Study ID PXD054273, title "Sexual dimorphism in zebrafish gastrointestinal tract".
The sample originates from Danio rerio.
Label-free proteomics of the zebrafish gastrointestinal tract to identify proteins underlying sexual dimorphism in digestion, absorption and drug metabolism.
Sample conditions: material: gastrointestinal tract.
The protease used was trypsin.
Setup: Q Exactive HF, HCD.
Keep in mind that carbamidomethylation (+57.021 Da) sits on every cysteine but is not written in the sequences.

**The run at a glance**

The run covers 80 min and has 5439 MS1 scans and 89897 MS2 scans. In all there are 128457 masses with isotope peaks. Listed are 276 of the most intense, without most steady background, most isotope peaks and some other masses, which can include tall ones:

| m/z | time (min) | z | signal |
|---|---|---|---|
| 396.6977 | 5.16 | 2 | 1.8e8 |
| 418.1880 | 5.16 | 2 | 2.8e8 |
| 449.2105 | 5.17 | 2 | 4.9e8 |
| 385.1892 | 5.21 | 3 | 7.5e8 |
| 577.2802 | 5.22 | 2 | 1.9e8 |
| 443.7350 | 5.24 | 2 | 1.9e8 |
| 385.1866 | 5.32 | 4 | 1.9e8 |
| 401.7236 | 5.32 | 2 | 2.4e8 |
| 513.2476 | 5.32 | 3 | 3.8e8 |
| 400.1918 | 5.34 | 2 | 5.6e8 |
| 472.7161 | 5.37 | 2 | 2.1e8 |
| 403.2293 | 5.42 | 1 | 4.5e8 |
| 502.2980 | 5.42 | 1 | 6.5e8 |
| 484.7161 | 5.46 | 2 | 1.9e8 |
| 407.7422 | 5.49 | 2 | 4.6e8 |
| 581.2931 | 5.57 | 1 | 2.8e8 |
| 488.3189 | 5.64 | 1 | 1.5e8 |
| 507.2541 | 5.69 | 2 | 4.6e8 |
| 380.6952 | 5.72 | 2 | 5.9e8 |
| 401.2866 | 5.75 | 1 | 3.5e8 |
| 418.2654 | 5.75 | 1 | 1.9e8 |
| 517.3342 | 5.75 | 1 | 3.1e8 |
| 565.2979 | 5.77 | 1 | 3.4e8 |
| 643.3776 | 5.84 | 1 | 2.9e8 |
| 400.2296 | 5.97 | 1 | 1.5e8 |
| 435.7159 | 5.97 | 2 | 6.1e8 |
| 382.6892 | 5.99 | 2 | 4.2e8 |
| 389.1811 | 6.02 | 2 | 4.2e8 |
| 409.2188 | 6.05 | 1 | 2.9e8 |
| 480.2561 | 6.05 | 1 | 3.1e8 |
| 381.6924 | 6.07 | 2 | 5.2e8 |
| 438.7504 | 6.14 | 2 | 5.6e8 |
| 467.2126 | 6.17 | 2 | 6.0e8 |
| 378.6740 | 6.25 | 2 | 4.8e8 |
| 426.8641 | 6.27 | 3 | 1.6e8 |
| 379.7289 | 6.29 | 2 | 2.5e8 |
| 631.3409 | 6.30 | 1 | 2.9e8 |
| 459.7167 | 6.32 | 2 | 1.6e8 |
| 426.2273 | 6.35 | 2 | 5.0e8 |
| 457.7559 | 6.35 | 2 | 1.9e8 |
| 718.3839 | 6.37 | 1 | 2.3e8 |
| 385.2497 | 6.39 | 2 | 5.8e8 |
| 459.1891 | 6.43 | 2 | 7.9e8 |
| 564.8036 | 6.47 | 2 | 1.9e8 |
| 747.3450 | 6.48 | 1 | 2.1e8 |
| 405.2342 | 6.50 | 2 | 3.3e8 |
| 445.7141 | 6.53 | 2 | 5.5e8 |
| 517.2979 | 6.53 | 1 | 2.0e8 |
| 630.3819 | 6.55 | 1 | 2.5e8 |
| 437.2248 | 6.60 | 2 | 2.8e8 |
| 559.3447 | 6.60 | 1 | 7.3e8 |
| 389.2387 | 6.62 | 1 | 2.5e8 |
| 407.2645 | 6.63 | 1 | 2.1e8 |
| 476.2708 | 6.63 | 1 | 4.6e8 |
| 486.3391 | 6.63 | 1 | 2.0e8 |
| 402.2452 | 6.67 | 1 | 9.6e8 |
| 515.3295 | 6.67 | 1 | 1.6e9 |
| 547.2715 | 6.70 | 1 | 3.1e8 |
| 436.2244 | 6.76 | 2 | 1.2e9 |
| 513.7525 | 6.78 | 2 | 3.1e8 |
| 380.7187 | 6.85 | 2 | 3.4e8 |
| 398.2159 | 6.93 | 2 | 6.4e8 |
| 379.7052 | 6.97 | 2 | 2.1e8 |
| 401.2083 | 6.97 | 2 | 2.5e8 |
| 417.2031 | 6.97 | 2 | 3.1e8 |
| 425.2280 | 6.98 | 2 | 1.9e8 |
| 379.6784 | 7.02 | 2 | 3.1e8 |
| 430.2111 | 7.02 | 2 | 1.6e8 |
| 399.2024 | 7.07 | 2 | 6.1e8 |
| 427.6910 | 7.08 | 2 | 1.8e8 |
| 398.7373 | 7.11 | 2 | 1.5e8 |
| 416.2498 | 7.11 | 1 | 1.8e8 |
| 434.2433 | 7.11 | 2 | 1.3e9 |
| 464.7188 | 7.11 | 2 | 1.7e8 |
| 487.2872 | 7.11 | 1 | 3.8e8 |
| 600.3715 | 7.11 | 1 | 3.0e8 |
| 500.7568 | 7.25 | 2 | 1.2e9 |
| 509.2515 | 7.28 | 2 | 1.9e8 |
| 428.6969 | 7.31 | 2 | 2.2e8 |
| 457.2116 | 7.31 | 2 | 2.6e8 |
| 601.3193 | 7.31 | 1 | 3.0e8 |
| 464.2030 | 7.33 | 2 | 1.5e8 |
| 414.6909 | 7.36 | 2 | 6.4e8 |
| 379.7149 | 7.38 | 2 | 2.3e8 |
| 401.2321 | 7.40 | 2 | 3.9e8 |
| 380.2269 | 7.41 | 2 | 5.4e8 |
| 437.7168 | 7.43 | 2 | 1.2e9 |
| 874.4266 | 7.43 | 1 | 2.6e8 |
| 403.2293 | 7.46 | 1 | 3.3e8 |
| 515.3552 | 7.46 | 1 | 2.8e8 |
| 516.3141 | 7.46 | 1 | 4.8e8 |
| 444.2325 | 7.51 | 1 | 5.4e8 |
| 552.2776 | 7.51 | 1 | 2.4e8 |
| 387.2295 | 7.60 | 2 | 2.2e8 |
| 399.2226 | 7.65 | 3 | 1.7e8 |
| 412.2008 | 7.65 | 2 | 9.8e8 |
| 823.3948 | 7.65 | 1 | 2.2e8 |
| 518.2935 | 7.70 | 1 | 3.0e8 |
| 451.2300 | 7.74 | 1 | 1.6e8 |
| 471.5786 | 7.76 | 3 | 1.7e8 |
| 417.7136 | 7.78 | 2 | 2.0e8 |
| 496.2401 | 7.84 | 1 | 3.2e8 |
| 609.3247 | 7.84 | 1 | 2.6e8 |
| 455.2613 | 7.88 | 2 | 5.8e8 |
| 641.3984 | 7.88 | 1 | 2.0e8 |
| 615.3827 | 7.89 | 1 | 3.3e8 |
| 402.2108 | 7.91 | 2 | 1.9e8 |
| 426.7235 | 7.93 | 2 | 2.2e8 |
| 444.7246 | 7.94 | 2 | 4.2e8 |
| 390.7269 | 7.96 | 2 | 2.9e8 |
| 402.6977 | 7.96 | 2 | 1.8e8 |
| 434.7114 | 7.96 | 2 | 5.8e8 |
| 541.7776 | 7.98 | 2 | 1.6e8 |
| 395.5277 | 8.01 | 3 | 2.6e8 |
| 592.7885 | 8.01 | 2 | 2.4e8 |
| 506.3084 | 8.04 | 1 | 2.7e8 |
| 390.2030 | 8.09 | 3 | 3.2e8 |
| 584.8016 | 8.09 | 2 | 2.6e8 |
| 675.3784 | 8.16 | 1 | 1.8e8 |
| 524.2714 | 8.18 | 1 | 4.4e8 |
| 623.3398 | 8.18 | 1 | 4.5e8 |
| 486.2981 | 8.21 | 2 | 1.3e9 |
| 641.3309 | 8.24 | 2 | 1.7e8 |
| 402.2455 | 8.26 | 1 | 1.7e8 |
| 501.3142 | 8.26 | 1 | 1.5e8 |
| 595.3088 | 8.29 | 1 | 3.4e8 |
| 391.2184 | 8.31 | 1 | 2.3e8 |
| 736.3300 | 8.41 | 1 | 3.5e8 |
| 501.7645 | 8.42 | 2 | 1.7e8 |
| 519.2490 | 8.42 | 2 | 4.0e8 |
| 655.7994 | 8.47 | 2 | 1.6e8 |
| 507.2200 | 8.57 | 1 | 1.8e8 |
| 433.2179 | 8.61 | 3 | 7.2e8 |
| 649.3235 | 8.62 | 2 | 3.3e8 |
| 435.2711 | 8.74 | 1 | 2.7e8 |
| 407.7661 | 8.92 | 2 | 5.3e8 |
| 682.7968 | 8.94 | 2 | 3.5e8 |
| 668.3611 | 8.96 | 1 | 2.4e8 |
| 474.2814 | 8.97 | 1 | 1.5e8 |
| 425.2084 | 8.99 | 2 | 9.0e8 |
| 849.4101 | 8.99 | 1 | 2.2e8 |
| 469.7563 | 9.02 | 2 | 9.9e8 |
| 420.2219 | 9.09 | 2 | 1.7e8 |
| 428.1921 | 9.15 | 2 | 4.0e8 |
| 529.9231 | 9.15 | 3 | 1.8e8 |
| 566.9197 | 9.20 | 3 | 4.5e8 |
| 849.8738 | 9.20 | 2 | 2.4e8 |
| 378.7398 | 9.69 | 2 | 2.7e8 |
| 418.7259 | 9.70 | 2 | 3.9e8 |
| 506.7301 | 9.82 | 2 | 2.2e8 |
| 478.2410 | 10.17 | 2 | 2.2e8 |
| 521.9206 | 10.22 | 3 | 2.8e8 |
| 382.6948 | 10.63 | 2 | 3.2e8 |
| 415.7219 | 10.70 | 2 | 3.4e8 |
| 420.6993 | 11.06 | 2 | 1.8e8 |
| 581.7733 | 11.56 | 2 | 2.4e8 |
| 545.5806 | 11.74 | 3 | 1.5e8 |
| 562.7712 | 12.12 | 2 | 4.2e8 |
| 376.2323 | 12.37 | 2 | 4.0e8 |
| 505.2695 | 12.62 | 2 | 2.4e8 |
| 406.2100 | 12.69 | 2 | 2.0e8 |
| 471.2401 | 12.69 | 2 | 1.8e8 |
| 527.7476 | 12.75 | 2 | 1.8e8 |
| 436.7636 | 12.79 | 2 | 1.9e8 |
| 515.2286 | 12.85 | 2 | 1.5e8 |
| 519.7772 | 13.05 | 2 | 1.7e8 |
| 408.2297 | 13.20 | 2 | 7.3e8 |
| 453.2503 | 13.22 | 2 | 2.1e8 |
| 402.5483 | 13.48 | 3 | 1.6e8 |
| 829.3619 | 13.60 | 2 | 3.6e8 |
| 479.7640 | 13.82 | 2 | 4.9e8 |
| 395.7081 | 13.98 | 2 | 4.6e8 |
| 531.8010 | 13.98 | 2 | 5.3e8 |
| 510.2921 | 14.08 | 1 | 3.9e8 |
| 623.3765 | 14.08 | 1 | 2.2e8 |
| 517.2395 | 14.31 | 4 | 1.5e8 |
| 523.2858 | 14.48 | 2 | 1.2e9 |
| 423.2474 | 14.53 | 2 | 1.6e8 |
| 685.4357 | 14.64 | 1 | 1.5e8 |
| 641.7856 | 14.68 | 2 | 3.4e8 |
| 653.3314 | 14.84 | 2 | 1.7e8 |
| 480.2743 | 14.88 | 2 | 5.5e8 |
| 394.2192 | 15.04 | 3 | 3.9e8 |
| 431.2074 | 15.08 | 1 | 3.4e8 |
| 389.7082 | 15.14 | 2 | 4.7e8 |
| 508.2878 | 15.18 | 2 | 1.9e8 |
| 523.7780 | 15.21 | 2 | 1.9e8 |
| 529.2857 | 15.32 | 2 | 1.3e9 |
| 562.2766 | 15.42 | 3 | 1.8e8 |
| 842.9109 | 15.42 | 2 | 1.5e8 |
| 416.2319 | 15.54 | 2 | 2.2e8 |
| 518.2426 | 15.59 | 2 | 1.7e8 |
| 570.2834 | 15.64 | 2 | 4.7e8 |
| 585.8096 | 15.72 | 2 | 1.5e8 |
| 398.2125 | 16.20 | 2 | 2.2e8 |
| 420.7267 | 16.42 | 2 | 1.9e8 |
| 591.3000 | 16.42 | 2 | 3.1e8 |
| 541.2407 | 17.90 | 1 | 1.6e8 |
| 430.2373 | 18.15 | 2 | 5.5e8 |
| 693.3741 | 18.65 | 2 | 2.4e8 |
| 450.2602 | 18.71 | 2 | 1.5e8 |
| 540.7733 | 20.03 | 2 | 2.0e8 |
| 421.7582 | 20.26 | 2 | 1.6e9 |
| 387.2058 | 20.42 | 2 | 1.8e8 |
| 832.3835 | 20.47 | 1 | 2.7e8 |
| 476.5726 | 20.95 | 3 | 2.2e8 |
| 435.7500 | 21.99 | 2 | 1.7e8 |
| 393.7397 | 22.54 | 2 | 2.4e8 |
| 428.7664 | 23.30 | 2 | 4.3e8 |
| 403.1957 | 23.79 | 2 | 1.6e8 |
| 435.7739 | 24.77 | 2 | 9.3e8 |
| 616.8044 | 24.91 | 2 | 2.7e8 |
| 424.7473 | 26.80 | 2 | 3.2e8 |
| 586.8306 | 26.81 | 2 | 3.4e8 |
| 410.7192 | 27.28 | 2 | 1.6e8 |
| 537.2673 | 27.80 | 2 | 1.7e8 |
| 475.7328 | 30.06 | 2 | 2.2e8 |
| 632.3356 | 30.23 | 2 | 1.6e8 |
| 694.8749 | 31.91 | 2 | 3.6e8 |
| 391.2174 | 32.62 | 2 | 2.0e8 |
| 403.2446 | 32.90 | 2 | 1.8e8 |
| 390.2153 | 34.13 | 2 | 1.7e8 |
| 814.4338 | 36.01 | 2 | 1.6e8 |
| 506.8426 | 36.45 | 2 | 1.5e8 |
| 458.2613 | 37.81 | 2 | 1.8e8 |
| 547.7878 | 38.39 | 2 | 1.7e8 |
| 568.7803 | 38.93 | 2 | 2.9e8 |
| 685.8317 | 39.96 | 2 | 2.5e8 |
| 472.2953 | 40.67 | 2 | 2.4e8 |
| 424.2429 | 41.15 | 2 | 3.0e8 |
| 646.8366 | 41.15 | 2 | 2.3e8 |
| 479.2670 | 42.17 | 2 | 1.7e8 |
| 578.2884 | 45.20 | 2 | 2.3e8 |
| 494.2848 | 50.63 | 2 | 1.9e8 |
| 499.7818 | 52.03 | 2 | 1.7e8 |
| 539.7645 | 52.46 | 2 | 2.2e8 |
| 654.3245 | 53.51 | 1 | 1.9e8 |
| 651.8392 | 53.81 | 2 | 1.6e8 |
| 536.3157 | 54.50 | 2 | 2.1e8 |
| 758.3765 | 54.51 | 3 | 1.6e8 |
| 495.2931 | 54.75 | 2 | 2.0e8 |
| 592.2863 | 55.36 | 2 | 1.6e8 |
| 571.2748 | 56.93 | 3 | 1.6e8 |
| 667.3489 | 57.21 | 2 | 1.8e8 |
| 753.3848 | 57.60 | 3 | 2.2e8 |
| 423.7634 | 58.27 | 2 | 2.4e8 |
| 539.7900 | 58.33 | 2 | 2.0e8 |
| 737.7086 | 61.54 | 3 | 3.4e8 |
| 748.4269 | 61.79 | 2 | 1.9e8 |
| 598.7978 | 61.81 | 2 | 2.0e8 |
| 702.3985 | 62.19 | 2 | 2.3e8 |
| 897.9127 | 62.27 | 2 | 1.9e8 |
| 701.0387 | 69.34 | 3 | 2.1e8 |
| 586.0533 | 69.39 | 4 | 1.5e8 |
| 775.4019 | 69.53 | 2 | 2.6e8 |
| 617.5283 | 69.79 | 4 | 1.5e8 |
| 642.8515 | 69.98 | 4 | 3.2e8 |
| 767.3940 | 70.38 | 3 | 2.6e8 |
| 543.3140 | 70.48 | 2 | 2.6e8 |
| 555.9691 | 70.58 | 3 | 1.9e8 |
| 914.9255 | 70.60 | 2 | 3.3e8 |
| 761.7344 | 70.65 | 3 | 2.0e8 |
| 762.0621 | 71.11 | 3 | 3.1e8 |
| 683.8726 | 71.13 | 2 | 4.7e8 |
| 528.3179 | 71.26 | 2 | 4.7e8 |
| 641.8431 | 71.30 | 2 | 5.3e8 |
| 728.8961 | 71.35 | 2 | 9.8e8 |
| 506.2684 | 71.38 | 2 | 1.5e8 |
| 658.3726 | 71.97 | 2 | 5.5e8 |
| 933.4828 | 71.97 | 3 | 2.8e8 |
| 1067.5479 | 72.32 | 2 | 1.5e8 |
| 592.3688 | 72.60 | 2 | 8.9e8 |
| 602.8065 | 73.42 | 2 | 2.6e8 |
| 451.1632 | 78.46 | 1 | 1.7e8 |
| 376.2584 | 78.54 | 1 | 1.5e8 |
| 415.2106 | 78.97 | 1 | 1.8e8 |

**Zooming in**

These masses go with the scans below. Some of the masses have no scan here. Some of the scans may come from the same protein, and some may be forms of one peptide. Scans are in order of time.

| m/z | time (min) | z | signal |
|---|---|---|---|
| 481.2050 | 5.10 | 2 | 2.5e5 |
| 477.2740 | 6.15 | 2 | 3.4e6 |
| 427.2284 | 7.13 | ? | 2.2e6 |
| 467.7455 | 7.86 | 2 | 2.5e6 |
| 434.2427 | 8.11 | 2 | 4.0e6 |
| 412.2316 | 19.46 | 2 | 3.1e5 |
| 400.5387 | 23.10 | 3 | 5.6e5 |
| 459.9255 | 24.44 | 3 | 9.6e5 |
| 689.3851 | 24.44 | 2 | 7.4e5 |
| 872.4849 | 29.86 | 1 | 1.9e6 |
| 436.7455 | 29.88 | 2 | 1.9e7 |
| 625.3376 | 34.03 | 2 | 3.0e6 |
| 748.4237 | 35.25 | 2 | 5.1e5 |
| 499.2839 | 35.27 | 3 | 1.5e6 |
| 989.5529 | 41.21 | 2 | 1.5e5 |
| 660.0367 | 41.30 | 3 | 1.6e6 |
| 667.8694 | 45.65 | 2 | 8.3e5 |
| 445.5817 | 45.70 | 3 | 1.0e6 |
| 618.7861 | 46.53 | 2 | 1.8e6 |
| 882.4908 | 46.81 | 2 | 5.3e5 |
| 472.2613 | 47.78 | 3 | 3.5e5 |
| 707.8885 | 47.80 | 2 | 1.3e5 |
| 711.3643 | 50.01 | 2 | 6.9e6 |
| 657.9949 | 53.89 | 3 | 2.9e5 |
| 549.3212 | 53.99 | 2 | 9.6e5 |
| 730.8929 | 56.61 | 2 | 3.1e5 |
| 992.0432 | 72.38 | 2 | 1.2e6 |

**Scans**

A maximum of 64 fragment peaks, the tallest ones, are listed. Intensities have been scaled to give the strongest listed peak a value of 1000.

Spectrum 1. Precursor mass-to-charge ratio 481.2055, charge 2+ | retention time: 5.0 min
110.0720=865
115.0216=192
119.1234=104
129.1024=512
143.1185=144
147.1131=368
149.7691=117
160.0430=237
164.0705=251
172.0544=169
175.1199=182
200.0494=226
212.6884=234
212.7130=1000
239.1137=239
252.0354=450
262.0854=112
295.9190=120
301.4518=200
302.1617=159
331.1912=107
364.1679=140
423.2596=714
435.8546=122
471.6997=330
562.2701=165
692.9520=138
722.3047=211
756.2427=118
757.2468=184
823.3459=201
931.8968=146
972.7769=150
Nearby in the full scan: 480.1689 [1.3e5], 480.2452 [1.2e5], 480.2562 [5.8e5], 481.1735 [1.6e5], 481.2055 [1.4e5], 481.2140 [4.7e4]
Putative peptide: HTCPTCGK selected as M+1
Reliability: firm
Protein: Zinc finger protein 576.2 isoform X1 (znf576.2, A0AC58HGZ2)
Explained peaks:
Imm-H	110.0720
y1-H2O	129.1024
y1	147.1131
parent-H2O++	471.6997
b2	239.1137
y6	722.3047
y7	823.3459
y5	562.2701
y3	364.1679

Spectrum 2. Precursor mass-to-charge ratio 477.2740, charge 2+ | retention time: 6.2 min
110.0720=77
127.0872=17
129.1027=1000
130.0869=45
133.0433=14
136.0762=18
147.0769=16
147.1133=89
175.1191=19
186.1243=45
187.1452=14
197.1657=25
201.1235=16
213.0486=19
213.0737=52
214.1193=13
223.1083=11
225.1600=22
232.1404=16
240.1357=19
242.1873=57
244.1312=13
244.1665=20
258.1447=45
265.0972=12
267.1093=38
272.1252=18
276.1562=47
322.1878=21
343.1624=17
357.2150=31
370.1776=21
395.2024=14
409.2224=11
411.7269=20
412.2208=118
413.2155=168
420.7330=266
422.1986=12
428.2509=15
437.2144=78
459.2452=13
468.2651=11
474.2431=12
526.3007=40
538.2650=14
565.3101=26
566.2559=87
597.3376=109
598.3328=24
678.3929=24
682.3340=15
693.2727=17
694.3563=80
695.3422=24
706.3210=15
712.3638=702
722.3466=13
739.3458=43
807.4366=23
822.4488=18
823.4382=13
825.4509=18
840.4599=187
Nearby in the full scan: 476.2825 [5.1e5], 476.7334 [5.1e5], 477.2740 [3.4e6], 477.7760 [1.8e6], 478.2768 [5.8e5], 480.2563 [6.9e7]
Putative peptide: LKDALHEK
Reliability: good
Alternatives: IKDAIHEK (speculative)
Protein: IQ motif-containing GTPase-activating protein 2 (iqgap2, A2CE93)
Explained peaks for the first candidate:
y1-H2O	129.1027
y6	712.3638
y7++	420.7330
y7	840.4599
y3	413.2155
y7-NH3++	412.2208
y5	597.3376
y1	147.1133
y6-H2O	694.3563
internal-DALH	437.2144
Imm-H	110.0720
b2	242.1873
y2	276.1562
y1-NH3	130.0869
y2-H2O	258.1447
y4	526.3007
internal-HE	267.1093
b3	357.2150
b6	678.3929
y6-NH3	695.3422
b7	807.4366
b2-NH3	225.1600
internal-ALH	322.1878
y7-H2O++	411.7269
y7-H2O	822.4488
b4	428.2509
y3-H2O	395.2024
internal-KD	244.1312
y7-NH3	823.4382

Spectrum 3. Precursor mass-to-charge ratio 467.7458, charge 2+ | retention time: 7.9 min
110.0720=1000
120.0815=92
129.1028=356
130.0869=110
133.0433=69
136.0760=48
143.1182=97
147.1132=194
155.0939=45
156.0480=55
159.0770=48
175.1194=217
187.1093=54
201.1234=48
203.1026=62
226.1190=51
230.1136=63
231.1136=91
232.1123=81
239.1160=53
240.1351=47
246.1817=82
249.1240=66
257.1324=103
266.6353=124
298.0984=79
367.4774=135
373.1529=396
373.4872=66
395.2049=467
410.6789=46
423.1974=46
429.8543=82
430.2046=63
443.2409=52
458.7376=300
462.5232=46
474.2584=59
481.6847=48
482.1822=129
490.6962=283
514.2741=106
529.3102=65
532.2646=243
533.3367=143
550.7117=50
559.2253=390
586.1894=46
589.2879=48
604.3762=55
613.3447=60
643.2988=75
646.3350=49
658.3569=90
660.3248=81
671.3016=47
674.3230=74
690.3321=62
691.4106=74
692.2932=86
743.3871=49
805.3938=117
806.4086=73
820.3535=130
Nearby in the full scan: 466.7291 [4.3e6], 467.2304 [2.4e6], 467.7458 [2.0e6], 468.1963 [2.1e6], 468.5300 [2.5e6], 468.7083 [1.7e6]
Putative peptide: QDSASTVVK
Reliability: firm
Protein: IQ motif-containing GTPase-activating protein 2 (iqgap2, A2CE93)
Explained peaks:
y8-NH3++	395.2049
y1-H2O	129.1028
parent-H2O++	458.7376
y1	147.1132
y5	533.3367
y1-NH3	130.0869
y2	246.1817
y7	691.4106
y6	604.3762
b7-H2O	671.3016

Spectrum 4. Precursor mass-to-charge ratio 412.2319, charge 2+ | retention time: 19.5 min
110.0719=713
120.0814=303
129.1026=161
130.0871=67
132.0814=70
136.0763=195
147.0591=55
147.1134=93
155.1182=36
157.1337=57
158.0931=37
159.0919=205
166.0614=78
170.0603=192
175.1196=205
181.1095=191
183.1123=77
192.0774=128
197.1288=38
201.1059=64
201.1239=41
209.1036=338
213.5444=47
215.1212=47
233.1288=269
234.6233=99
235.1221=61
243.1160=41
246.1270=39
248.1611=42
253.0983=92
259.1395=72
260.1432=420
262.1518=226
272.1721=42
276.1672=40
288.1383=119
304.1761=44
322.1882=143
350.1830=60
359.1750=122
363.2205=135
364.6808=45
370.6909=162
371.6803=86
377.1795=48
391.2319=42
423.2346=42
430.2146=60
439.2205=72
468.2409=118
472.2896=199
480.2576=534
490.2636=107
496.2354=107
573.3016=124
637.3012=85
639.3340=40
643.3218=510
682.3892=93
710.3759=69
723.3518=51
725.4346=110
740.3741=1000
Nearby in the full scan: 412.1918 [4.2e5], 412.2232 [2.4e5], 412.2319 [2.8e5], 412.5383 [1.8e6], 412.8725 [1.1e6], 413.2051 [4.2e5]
Putative peptide: IADYLTK
Reliability: speculative
Alternatives: LASYLEK (speculative)
Protein: Cellular inhibitor of PP2A (cip2a, F1RDF8), if the peptide is right
Explained peaks for the first candidate:
Imm-Y	136.0763
y1-H2O	129.1026
y1	147.1134
y6	710.3759
y1-NH3	130.0871
a2	157.1337
y2	248.1611
y5	639.3340

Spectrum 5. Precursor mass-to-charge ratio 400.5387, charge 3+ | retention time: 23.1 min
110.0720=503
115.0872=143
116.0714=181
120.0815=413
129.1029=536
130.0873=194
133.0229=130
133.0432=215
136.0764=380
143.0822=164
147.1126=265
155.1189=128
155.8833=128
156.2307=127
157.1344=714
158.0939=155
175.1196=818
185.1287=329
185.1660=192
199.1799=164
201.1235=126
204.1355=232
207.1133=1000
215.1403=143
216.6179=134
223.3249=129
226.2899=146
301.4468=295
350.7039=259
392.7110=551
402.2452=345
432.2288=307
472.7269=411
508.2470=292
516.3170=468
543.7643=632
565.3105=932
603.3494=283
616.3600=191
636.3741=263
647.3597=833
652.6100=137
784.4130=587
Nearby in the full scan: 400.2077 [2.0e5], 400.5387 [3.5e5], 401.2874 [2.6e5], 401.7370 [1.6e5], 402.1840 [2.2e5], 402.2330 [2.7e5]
Putative peptide: LAACHMELVR
Reliability: firm
Protein: F-BAR domain only protein 2 (fcho2, Q502I9)
Explained peaks:
y5	647.3597
y1	175.1196
a2	157.1344
y9++	543.7643
y6	784.4130
y6++	392.7110
Imm-H	110.0720
y4	516.3170
y7++	472.7269
b2	185.1287
y8++	508.2470
Imm-C(cam)	133.0432
internal-AA	143.0822
y1-NH3	158.0939
internal-AA-CO	115.0872

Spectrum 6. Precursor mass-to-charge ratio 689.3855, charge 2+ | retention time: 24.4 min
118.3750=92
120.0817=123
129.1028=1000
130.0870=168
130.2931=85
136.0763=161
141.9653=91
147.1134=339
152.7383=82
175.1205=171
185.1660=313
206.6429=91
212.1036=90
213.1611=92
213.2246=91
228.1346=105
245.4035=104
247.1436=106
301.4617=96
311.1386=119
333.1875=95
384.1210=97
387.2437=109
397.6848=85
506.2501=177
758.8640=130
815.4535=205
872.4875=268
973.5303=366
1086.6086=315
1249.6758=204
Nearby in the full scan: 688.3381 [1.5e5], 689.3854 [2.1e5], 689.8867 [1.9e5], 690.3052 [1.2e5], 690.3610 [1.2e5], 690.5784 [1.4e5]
Putative peptide: KYLTGPVITEEK
Reliability: firm
Protein: Nicotinamide phosphoribosyltransferase (nampt2, F1RDZ8)
Explained peaks:
y1-H2O	129.1028
y9	973.5303
y1	147.1134
y10	1086.6086
internal-VI-CO	185.1660
y8	872.4875
y7	815.4535
y11	1249.6758
y4	506.2501
y1-NH3	130.0870
Imm-Y	136.0763
b3-H2O	387.2437
internal-VI	213.1611

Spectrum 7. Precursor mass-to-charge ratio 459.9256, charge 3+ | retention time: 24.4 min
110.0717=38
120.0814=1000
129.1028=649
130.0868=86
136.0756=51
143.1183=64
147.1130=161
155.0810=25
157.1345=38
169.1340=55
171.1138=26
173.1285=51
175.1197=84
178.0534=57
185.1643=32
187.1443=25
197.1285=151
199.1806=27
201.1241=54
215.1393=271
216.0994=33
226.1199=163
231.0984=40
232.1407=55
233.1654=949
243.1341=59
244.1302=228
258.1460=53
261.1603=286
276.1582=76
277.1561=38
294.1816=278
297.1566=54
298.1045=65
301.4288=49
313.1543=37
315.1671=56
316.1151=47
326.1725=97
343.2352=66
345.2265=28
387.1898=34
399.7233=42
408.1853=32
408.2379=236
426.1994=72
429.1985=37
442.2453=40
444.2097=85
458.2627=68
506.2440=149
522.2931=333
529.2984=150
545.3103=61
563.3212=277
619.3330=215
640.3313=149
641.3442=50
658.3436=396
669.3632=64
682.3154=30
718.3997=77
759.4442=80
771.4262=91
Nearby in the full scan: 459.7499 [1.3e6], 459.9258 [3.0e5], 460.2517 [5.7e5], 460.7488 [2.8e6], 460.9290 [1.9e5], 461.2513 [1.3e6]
Putative peptide: KYLTGPVITEEK
Reliability: firm
Protein: Nicotinamide phosphoribosyltransferase (nampt2, F1RDZ8)
Explained peaks:
y1-H2O	129.1028
b5	563.3212
y5	619.3330
y1	147.1130
y4	506.2440
y1-NH3	130.0868
b7	759.4442
y6	718.3997
y2	276.1582
b5-H2O	545.3103
y2-H2O	258.1460
Imm-Y	136.0756
y7-NH3++	399.7233
y3-H2O	387.1898

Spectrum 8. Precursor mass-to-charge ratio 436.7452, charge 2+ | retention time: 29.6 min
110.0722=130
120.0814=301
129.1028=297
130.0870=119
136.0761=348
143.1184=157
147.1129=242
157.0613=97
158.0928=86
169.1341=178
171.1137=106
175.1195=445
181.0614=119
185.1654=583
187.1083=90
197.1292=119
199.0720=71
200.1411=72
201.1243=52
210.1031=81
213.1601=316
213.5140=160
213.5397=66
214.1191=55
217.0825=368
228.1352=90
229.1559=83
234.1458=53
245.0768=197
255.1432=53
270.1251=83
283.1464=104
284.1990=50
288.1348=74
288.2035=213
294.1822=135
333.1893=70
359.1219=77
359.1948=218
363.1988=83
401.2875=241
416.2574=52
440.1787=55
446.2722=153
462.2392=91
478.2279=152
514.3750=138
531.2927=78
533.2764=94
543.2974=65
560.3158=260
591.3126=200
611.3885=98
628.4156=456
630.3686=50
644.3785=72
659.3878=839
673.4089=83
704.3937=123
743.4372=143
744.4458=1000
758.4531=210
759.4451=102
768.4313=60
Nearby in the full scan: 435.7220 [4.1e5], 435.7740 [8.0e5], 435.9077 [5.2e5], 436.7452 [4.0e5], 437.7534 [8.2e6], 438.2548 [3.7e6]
Putative peptide: DENLILR
Reliability: good
Protein: Similar to Transcobalamin-1 (Transcobalamin I) (TCI) (TC I) (tcnba, A2BFT0)
Explained peaks:
y5	628.4156
y1	175.1195
a2	217.0825
y3	401.2875
y2	288.2035
b2	245.0768
y4	514.3750
y5-NH3	611.3885
y1-NH3	158.0928
b3	359.1219

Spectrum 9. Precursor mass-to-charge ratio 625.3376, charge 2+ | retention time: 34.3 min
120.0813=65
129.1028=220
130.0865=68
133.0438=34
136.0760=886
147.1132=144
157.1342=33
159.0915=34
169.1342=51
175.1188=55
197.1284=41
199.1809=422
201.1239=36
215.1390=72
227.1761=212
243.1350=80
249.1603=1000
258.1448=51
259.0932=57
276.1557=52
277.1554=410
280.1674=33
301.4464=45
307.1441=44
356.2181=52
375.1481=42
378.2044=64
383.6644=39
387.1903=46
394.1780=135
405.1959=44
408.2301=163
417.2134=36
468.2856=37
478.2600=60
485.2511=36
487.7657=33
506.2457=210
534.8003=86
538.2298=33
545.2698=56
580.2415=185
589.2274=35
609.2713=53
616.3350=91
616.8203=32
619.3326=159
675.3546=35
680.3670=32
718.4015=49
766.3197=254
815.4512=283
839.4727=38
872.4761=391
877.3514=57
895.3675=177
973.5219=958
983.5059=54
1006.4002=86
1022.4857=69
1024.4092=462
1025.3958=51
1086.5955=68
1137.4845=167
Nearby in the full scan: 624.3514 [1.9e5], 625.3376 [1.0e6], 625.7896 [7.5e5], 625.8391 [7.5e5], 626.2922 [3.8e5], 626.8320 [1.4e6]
Against scan 7, this peptide measures about 128.09 Da lighter. Recurring here: scan 7's y1, y2, y4, y5 and y6.
Putative peptide: YLTGPVITEEK
Reliability: firm
Protein: Nicotinamide phosphoribosyltransferase (nampt2, F1RDZ8)
Explained peaks:
a2	249.1603
y9	973.5219
Imm-Y	136.0760
b2	277.1554
y8	872.4761
y7	815.4512
y1-H2O	129.1028
y4	506.2457
y7++	408.2301
y5	619.3326
y1	147.1132
parent-H2O++	616.3350
y10-H2O++	534.8003
internal-LT	215.1390
y10	1086.5955
y1-NH3	130.0865
b3	378.2044
y9-H2O++	478.2600
internal-EE	259.0932
y2	276.1557
internal-PV-CO	169.1342
y2-H2O	258.1448
y6	718.4015
y3-H2O	387.1903
y3	405.1959
internal-PV	197.1284
b4-H2O	417.2134
parent-NH3++	616.8203

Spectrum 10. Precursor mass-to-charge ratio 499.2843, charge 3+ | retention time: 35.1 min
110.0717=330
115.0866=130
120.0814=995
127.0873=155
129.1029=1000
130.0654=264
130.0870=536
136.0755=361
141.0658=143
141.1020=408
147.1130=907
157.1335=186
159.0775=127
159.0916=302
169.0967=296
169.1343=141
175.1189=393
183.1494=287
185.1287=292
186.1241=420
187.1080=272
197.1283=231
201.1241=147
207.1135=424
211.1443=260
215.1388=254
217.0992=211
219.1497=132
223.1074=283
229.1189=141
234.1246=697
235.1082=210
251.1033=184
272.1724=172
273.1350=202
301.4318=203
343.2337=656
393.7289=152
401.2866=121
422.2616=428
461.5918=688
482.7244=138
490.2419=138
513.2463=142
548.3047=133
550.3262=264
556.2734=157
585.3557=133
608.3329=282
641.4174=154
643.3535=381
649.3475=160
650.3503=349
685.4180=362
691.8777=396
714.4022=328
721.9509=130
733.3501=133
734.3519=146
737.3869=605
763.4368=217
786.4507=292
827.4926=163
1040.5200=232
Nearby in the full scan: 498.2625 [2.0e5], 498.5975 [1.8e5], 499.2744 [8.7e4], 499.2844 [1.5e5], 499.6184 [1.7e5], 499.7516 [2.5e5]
Putative peptide: LPADSGKLEEIPVK
Reliability: firm
Protein: Similar to Transcobalamin-1 (Transcobalamin I) (TCI) (TC I) (tcnba, A2BFT0)
Explained peaks:
y1-H2O	129.1029
y1	147.1130
y13+++	461.5918
y3	343.2337
y1-NH3	130.0870
y13++	691.8777
y12++	643.3535
y6	714.4022
a2	183.1494
y10++	550.3262
b2	211.1443
b10	1040.5200
y7	827.4926
internal-PADSGK	556.2734
y5	585.3557

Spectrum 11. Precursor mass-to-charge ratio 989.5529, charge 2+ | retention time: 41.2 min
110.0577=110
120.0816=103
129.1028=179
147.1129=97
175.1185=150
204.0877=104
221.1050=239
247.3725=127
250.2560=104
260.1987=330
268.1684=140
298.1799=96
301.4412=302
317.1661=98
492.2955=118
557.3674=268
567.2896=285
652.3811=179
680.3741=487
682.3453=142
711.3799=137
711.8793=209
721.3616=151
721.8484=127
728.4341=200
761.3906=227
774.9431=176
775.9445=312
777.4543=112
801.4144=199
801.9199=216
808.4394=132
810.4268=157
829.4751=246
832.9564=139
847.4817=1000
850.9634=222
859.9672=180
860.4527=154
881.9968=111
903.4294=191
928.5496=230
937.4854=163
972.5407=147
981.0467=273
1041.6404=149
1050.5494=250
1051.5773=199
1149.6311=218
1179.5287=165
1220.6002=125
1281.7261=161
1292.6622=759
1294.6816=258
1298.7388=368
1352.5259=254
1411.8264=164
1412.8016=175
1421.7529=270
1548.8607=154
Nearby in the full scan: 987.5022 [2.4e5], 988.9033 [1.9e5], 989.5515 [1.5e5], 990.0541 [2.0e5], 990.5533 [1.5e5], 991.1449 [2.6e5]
Putative peptide: SKVDHIQEIVTGNPTVIK
Reliability: firm
Protein: IQ motif-containing GTPase-activating protein 2 (iqgap2, A2CE93)
Explained peaks:
b6	680.3741
y12	1298.7388
y2	260.1987
b5	567.2896
parent-NH3++	981.0467
b13	1421.7529
y5	557.3674
b9	1050.5494
y8	829.4751
y9	928.5496
b16-H2O++	850.9634
b10	1149.6311
b15-NH3++	801.9199
b13++ isotope	711.8793
y7	728.4341
b15-H2O++	801.4144
b16++	859.9672
a6	652.3811
y1-H2O	129.1028
y14++	774.9431
y13	1411.8264
b8	937.4854
y12-NH3	1281.7261
b15++	810.4268
y14	1548.8607
y10	1041.6404
b13++	711.3799
b7	808.4394
y16++	881.9968
y1	147.1129
b3-NH3	298.1799

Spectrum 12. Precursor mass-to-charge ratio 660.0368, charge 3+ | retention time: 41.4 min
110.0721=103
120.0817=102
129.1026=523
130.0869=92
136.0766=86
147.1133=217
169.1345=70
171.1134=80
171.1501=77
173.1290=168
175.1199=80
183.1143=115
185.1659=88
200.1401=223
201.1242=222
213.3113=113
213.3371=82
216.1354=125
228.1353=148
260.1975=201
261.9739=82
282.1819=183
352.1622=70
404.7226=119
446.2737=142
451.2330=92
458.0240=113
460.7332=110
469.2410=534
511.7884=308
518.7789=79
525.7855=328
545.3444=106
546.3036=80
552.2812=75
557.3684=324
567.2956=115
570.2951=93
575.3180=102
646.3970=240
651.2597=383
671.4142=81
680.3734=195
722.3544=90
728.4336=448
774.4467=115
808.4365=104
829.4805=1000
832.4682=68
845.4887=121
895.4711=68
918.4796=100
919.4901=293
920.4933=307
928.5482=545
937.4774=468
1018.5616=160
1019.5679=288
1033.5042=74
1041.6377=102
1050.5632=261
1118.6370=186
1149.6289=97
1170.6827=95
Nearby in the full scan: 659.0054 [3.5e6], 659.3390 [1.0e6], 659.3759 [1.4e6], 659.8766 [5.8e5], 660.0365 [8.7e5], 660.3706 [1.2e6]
Same neutral mass as scan 11, in a different charge state and at about the same time. Recurring here: that scan's b10, y1, y2, y5, y7, y8, y9 and y10.
Putative peptide: SKVDHIQEIVTGNPTVIK
Reliability: firm
Protein: IQ motif-containing GTPase-activating protein 2 (iqgap2, A2CE93)
Explained peaks:
y8	829.4805
y9	928.5482
b8++	469.2410
y1-H2O	129.1026
b8	937.4774
y7	728.4336
b9++	525.7855
y5	557.3684
b9	1050.5632
internal-VT	201.1242
y1	147.1133
y2	260.1975
b6	680.3734
internal-VT-CO	173.1290
b2	216.1354
b7++	404.7226
internal-VT-H2O	183.1143
b5	567.2956
b8-NH3++	460.7332
b7	808.4365
Imm-H	110.0721
y10	1041.6377
b10++	575.3180
b10	1149.6289
y11	1170.6827
y1-NH3	130.0869
y6	671.4142
internal-VDH	352.1622
y15++	832.4682

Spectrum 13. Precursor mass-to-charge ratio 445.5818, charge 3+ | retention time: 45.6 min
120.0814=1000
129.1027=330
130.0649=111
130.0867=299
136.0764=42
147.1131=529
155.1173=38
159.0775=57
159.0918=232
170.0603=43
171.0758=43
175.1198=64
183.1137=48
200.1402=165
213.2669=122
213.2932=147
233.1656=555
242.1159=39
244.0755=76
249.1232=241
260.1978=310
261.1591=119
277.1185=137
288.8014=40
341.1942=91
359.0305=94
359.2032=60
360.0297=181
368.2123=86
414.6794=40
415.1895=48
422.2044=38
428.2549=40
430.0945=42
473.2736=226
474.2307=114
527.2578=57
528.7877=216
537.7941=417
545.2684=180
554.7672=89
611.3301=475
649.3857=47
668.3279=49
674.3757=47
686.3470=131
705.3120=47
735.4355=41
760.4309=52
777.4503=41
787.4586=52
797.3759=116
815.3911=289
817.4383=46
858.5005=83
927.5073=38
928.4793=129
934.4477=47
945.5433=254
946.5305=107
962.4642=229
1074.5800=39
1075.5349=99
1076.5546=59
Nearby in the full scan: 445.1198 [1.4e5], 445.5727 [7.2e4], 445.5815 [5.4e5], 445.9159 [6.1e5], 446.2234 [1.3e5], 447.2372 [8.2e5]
Putative peptide: LFESALREEIK
Reliability: firm
Protein: IQ motif-containing GTPase-activating protein 2 (iqgap2, A2CE93)
Explained peaks:
Imm-F	120.0814
a2	233.1656
y1	147.1131
y10++	611.3301
y9++	537.7941
y1-H2O	129.1027
y2	260.1978
y1-NH3	130.0867
y8	945.5433
internal-FE-CO	249.1232
y8++	473.2736
y9-H2O++	528.7877
internal-FE	277.1185
b8-H2O	928.4793
b2	261.1591
b9	1075.5349
y7	858.5005
internal-SA	159.0775
y6	787.4586
y5	674.3757
y9	1074.5800
y8-H2O	927.5073

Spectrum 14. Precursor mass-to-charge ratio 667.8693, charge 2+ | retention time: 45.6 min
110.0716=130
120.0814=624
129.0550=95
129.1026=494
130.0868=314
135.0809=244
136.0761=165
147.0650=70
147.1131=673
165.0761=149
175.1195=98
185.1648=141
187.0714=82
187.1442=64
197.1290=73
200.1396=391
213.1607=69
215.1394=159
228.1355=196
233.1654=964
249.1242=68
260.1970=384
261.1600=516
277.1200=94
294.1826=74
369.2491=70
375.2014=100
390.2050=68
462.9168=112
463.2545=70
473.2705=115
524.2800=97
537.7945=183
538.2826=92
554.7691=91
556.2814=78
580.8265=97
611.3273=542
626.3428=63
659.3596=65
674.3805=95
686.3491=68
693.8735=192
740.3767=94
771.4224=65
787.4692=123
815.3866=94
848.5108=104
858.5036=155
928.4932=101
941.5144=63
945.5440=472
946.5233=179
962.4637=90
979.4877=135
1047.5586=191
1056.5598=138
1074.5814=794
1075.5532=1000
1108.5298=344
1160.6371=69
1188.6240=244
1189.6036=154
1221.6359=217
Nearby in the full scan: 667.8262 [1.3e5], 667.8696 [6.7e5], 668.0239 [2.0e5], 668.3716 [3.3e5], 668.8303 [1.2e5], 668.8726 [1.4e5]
Same neutral mass as scan 13, in a different charge state and at about the same time. Shared peaks include scan 13's y5, y6, y7, y8, y8++, y9, y9++ and y10++.
Putative peptide: LFESALREEIK
Reliability: firm
Protein: IQ motif-containing GTPase-activating protein 2 (iqgap2, A2CE93)
Explained peaks:
b9	1075.5532
a2	233.1654
y9	1074.5814
y1	147.1131
Imm-F	120.0814
y10++	611.3273
b2	261.1600
y1-H2O	129.1026
y8	945.5440
y2	260.1970
y1-NH3	130.0868
b10	1188.6240
y10	1221.6359
y9++	537.7945
y7	858.5036
y9-H2O	1056.5598
y6	787.4692
y8++	473.2705
b8-H2O	928.4932
y5	674.3805
internal-FE	277.1200
b9++	538.2826
a10	1160.6371
b3	390.2050
internal-FE-CO	249.1242
parent-NH3++	659.3596

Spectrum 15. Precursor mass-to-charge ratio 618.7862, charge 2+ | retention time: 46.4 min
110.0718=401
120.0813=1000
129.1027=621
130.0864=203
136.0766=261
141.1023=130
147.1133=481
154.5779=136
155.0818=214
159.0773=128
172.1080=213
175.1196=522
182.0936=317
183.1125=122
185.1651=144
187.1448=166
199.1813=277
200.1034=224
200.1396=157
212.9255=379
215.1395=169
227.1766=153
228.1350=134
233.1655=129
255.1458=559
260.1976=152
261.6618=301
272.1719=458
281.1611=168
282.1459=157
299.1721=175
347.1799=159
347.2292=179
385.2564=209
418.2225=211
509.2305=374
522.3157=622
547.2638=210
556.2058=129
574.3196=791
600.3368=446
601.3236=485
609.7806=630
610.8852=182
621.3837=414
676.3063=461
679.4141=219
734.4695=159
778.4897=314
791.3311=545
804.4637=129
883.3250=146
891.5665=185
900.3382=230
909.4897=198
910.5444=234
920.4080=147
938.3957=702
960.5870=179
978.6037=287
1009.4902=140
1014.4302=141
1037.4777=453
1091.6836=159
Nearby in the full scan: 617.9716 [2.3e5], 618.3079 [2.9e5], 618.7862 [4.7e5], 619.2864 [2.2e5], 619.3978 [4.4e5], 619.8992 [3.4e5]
Putative peptide: QAVFDEEGWR
Reliability: firm
Protein: Nicotinamide phosphoribosyltransferase (nampt2, F1RDZ8)
Explained peaks:
Imm-F	120.0813
y7	938.3957
parent-H2O++	609.7806
y6	791.3311
y1	175.1196
y5	676.3063
y8	1037.4777
b2-H2O	182.0936
b2	200.1034
a2	172.1080
y3	418.2225
y4	547.2638
b3	299.1721
b3-H2O	281.1611
b3-NH3	282.1459

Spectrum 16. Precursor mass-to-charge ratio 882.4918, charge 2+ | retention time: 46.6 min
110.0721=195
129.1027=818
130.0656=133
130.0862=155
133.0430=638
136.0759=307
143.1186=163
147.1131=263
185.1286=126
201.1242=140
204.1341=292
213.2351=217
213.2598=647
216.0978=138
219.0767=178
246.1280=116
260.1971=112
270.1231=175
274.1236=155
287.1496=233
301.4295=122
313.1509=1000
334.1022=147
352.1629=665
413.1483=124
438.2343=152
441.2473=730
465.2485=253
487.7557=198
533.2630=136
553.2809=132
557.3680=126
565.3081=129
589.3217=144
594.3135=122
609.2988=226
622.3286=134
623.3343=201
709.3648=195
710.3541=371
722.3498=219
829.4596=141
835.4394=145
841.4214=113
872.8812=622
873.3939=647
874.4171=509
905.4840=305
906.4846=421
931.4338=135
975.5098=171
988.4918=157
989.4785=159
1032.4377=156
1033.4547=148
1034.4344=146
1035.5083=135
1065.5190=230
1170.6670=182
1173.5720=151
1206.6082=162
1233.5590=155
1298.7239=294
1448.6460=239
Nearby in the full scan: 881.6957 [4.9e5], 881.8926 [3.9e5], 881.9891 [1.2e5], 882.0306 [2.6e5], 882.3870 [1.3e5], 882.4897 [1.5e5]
Putative peptide: VDHIQEIVTGNPTVIK selected as M+1
Reliability: firm
Protein: IQ motif-containing GTPase-activating protein 2 (iqgap2, A2CE93)
Explained peaks:
y1-H2O	129.1027
b3	352.1629
y12	1298.7239
y1	147.1131
b4	465.2485
b6	722.3498
Imm-H	110.0721
y11	1170.6670
b11	1206.6082
y1-NH3	130.0862
b7	835.4394
y5	557.3680
y2	260.1971

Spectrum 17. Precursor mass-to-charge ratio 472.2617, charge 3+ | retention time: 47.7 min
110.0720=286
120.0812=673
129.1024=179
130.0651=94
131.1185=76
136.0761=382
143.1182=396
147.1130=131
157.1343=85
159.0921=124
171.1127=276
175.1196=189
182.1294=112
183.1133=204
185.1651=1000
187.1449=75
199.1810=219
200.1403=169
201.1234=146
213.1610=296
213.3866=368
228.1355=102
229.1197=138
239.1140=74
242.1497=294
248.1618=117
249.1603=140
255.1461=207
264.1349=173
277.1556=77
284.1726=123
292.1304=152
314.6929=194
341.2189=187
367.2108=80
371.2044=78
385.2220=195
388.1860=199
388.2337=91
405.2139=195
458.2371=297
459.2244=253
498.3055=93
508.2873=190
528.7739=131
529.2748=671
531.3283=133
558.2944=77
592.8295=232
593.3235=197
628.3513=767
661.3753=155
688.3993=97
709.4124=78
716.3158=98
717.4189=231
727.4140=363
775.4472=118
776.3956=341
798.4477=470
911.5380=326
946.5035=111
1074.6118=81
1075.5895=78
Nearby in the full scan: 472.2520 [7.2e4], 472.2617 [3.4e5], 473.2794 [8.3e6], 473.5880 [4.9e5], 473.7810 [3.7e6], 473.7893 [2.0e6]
Putative peptide: QVLQGLDYLHTK
Reliability: firm
Protein: non-specific serine/threonine protein kinase (srpk1b, A0A8N7UYM5)
Explained peaks:
y9-NH3++	529.2748
Imm-Y	136.0761
y6	776.3956
Imm-H	110.0720
y3	385.2220
b5-H2O	508.2873
b3	341.2189
y1-H2O	129.1024
a2	200.1403
y5	661.3753
y9-H2O++	528.7739
y1	147.1130
y2	248.1618
y8	946.5035
b2	228.1355
y4	498.3055
y3-H2O	367.2108
Further peaks fit a co-eluting peptide: VIQYLAVVASSHK/3 at m/z 472.27, with b2 213.1610, y2 284.1726, y3 371.2044, y4 458.2371, y7 727.4140, y8 798.4477, y9 911.5380

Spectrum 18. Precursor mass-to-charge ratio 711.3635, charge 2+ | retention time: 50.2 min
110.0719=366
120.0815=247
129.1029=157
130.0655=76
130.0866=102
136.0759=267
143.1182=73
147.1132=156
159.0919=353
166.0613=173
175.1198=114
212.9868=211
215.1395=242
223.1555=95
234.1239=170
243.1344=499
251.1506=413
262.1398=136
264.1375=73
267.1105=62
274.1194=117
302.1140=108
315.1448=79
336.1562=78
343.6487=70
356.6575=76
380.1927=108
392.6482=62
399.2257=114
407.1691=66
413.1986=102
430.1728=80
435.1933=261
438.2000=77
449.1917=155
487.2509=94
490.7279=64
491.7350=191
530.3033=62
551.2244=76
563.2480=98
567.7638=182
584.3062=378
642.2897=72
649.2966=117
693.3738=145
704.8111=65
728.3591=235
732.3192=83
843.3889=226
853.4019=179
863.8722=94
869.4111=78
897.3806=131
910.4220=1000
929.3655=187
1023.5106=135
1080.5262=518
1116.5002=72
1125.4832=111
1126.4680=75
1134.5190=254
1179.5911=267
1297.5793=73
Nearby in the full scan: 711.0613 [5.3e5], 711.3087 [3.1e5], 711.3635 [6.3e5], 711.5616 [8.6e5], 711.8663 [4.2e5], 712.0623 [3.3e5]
Putative peptide: LEVGIGCYQVQR
Reliability: firm
Protein: Similar to Transcobalamin-1 (Transcobalamin I) (TCI) (TC I) (tcnba, A2BFT0)
Explained peaks:
y7	910.4220
y9	1080.5262
b2	243.1344
Imm-Y	136.0759
y10	1179.5911
a2	215.1395
y6	853.4019
y5	693.3738
y8	1023.5106
y1	175.1198
b4	399.2257
y4	530.3033

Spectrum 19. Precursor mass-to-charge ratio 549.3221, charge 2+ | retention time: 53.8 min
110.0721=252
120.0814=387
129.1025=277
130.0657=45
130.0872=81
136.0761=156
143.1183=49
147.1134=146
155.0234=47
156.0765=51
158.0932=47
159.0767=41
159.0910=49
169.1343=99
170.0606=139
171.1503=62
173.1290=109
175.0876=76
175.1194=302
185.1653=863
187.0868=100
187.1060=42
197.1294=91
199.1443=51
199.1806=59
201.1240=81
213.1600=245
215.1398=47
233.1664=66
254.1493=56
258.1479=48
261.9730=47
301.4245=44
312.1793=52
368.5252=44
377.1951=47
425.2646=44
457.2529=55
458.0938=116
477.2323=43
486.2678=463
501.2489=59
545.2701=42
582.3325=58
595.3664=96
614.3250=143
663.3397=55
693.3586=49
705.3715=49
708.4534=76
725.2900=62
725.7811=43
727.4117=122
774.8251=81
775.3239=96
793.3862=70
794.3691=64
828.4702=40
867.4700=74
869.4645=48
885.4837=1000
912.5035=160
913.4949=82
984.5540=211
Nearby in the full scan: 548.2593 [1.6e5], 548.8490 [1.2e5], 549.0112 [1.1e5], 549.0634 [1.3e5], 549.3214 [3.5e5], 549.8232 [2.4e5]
Putative peptide: IVGTLLYYR
Reliability: firm
Protein: IQ motif-containing GTPase-activating protein 2 (iqgap2, A2CE93)
Explained peaks:
y7	885.4837
a2	185.1653
y1	175.1194
b2	213.1600
y8	984.5540
Imm-Y	136.0761
y4	614.3250
y5	727.4117
internal-TL-H2O	197.1294
y7-H2O	867.4700
y3	501.2489
internal-TL	215.1398
y1-NH3	158.0932
internal-GT	159.0767
y6	828.4702

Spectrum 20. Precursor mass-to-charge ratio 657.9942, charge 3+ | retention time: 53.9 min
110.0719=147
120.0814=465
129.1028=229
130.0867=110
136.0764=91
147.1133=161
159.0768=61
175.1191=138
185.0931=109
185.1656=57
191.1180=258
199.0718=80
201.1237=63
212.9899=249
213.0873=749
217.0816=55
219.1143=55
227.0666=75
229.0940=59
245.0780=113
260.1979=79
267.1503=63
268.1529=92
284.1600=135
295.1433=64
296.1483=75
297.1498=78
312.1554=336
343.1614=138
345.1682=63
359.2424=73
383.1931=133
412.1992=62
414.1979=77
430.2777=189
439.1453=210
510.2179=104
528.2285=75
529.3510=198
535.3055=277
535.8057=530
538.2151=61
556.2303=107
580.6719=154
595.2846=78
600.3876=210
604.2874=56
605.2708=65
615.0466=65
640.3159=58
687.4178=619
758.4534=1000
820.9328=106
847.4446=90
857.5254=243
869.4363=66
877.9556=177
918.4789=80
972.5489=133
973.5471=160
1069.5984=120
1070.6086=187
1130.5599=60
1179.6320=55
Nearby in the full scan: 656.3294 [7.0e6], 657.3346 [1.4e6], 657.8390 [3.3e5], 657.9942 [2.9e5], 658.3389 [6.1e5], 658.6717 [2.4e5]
Putative peptide: DALHEKFPDATEDELLK selected as M+1
Reliability: fair
Protein: IQ motif-containing GTPase-activating protein 2 (iqgap2, A2CE93), if the peptide is right
Explained peaks:
Imm-F	120.0814
y1-H2O	129.1028
y1	147.1133
Imm-H	110.0719
y1-NH3	130.0867
y7	847.4446
y8	918.4789
y2	260.1979
a2	159.0768
y10	1130.5599
b11-H2O++	604.2874
b4++	219.1143

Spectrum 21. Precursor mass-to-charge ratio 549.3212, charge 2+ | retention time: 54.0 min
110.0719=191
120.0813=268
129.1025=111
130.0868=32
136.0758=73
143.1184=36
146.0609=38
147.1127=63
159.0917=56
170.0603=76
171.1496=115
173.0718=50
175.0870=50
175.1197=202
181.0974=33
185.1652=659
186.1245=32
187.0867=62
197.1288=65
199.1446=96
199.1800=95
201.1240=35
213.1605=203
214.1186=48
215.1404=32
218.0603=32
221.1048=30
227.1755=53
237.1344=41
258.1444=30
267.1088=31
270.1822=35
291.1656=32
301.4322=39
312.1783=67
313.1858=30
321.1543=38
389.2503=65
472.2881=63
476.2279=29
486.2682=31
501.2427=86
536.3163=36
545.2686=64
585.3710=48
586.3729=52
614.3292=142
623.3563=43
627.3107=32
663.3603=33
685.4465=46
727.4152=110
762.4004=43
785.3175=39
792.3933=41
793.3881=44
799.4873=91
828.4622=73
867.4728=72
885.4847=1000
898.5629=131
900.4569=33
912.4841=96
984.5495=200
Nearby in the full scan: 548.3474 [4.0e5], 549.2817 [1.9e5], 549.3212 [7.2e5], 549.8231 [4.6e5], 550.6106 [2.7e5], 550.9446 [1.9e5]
The same precursor as scan 19 and at about the same time. Recurring here: that scan's b2, y1, y3, y4, y5, y6, y7 and y8.
Putative peptide: IVGTLLYYR
Reliability: firm
Protein: IQ motif-containing GTPase-activating protein 2 (iqgap2, A2CE93)
Explained peaks:
y7	885.4847
a2	185.1652
b2	213.1605
y1	175.1197
y8	984.5495
y4	614.3292
y5	727.4152
internal-LL-CO	199.1800
y3	501.2427
Imm-Y	136.0758
y6	828.4622
y7-H2O	867.4728
internal-TL-H2O	197.1288
internal-LL	227.1755
y2-NH3	321.1543
b3	270.1822
internal-TL	215.1404
internal-VGT	258.1444

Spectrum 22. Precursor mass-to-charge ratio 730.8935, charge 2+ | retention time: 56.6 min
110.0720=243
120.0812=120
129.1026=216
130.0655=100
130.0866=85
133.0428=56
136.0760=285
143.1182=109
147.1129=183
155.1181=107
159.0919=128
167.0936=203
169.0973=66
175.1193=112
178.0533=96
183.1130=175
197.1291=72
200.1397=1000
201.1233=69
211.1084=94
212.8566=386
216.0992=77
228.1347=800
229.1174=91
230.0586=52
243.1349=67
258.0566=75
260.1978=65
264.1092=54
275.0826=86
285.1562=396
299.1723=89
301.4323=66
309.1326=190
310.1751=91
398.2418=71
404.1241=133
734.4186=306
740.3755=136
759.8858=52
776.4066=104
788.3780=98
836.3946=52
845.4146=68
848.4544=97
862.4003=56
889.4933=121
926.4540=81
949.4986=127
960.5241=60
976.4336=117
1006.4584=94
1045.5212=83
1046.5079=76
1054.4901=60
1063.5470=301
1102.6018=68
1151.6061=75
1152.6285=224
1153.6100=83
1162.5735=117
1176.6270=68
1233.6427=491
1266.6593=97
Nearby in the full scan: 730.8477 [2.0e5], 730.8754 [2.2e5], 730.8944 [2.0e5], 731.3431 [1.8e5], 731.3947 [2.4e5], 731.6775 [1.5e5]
Putative peptide: NLGINTNPVDIYK
Reliability: firm
Protein: IQ motif-containing GTPase-activating protein 2 (iqgap2, A2CE93)
Explained peaks:
a2	200.1397
b2	228.1347
y11	1233.6427
b3	285.1562
y6	734.4186
y9	1063.5470
Imm-Y	136.0760
y1-H2O	129.1026
y1	147.1129
y8	949.4986
y7	848.4544
b2-NH3	211.1084
y2	310.1751
internal-DI	229.1174
y1-NH3	130.0866
y9-H2O	1045.5212
internal-NT	216.0992
y9-NH3	1046.5079
b11	1151.6061
internal-PV	197.1291
b4	398.2418
internal-DI-CO	201.1233
y10	1176.6270

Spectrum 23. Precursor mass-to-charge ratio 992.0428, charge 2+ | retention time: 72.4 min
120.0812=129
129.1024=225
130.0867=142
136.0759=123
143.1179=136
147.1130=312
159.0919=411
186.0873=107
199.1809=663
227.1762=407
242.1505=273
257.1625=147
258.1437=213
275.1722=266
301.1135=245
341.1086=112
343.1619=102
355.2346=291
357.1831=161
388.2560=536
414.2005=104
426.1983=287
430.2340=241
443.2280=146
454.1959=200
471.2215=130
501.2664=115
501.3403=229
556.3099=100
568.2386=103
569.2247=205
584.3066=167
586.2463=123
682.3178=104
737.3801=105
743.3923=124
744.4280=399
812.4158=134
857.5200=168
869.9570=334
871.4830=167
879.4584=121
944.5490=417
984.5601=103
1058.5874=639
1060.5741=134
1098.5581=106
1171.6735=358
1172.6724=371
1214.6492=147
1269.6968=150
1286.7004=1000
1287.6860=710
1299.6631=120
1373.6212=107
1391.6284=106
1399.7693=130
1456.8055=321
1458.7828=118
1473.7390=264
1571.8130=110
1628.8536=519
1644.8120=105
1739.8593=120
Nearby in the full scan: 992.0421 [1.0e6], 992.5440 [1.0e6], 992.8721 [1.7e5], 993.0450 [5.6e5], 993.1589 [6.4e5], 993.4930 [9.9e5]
Putative peptide: IIQGDGIDLNSINEILQK
Reliability: firm
Protein: Nicotinamide phosphoribosyltransferase (nampt2, F1RDZ8)
Explained peaks:
y11	1286.7004
a2	199.1809
y9	1058.5874
y3	388.2560
y15	1628.8536
y8	944.5490
b2	227.1762
y6	744.4280
y10 isotope	1172.6724
y10	1171.6735
y16-H2O++	869.9570
y13	1456.8055
y1	147.1130
b3	355.2346
internal-IQ	242.1505
y2	275.1722
internal-QGD	301.1135
y4	501.3403
y1-H2O	129.1024
y2-NH3	258.1437
y7	857.5200
b6	584.3066
y2-H2O	257.1625
y1-NH3	130.0867
b8	812.4158
y12	1399.7693
internal-QG	186.0873
internal-IQGD	414.2005
internal-DLN	343.1619
a6	556.3099

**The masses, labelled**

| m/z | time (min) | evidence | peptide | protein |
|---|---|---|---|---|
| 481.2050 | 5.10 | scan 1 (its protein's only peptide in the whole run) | HTCPTCGK selected as M+1 | znf576.2 (rests on one peptide) |
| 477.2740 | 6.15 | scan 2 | LKDALHEK | iqgap2 |
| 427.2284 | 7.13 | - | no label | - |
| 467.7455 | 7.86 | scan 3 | QDSASTVVK | iqgap2 |
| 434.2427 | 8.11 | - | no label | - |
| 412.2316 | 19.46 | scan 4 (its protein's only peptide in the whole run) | IADYLTK (only a guess) | cip2a, if the peptide is right (rests on one peptide) |
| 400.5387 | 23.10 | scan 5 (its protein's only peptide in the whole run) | LAACHMELVR | fcho2 (rests on one peptide) |
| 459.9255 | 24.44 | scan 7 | KYLTGPVITEEK | nampt2 |
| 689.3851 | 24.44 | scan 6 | KYLTGPVITEEK | nampt2 |
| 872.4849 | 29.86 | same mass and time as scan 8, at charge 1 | DENLILR | tcnba |
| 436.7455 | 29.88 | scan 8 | DENLILR | tcnba |
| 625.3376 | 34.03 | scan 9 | YLTGPVITEEK | nampt2 |
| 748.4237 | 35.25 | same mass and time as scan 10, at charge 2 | LPADSGKLEEIPVK | tcnba |
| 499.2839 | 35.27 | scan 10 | LPADSGKLEEIPVK | tcnba |
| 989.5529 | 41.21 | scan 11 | SKVDHIQEIVTGNPTVIK | iqgap2 |
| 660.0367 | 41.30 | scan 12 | SKVDHIQEIVTGNPTVIK | iqgap2 |
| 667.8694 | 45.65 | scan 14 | LFESALREEIK | iqgap2 |
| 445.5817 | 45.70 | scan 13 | LFESALREEIK | iqgap2 |
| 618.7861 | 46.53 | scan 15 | QAVFDEEGWR | nampt2 |
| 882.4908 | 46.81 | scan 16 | VDHIQEIVTGNPTVIK selected as M+1 | iqgap2 |
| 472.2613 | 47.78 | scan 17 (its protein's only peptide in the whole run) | QVLQGLDYLHTK | srpk1b (rests on one peptide) |
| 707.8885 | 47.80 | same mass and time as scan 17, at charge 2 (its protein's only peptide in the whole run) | QVLQGLDYLHTK | srpk1b (rests on one peptide) |
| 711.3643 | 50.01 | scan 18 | LEVGIGCYQVQR | tcnba |
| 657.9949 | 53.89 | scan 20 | DALHEKFPDATEDELLK selected as M+1 (uncertain) | iqgap2, if the peptide is right |
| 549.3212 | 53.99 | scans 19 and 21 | IVGTLLYYR | iqgap2 |
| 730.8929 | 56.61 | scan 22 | NLGINTNPVDIYK | iqgap2 |
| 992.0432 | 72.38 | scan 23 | IIQGDGIDLNSINEILQK | nampt2 |

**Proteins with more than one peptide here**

- Scans 2, 3, 11, 12, 13, 14, 16, 19, 21 and 22: 7 peptides of IQ motif-containing GTPase-activating protein 2 (iqgap2, A2CE93). These scans cover residues 813-821, 1034-1062, 1093-1105, 1176-1183 and 1195-1203 of its 1680 residues. Scan 20 may belong here too.
- Scans 6, 7, 9, 15 and 23: 4 peptides of Nicotinamide phosphoribosyltransferase (nampt2, F1RDZ8). These scans cover residues 59-70, 84-93 and 339-356 of its 498 residues.
- Scans 8, 10 and 18: 3 peptides of Similar to Transcobalamin-1 (Transcobalamin I) (TCI) (TC I) (tcnba, A2BFT0). These scans cover residues 22-35 and 116-134 of its 142 residues.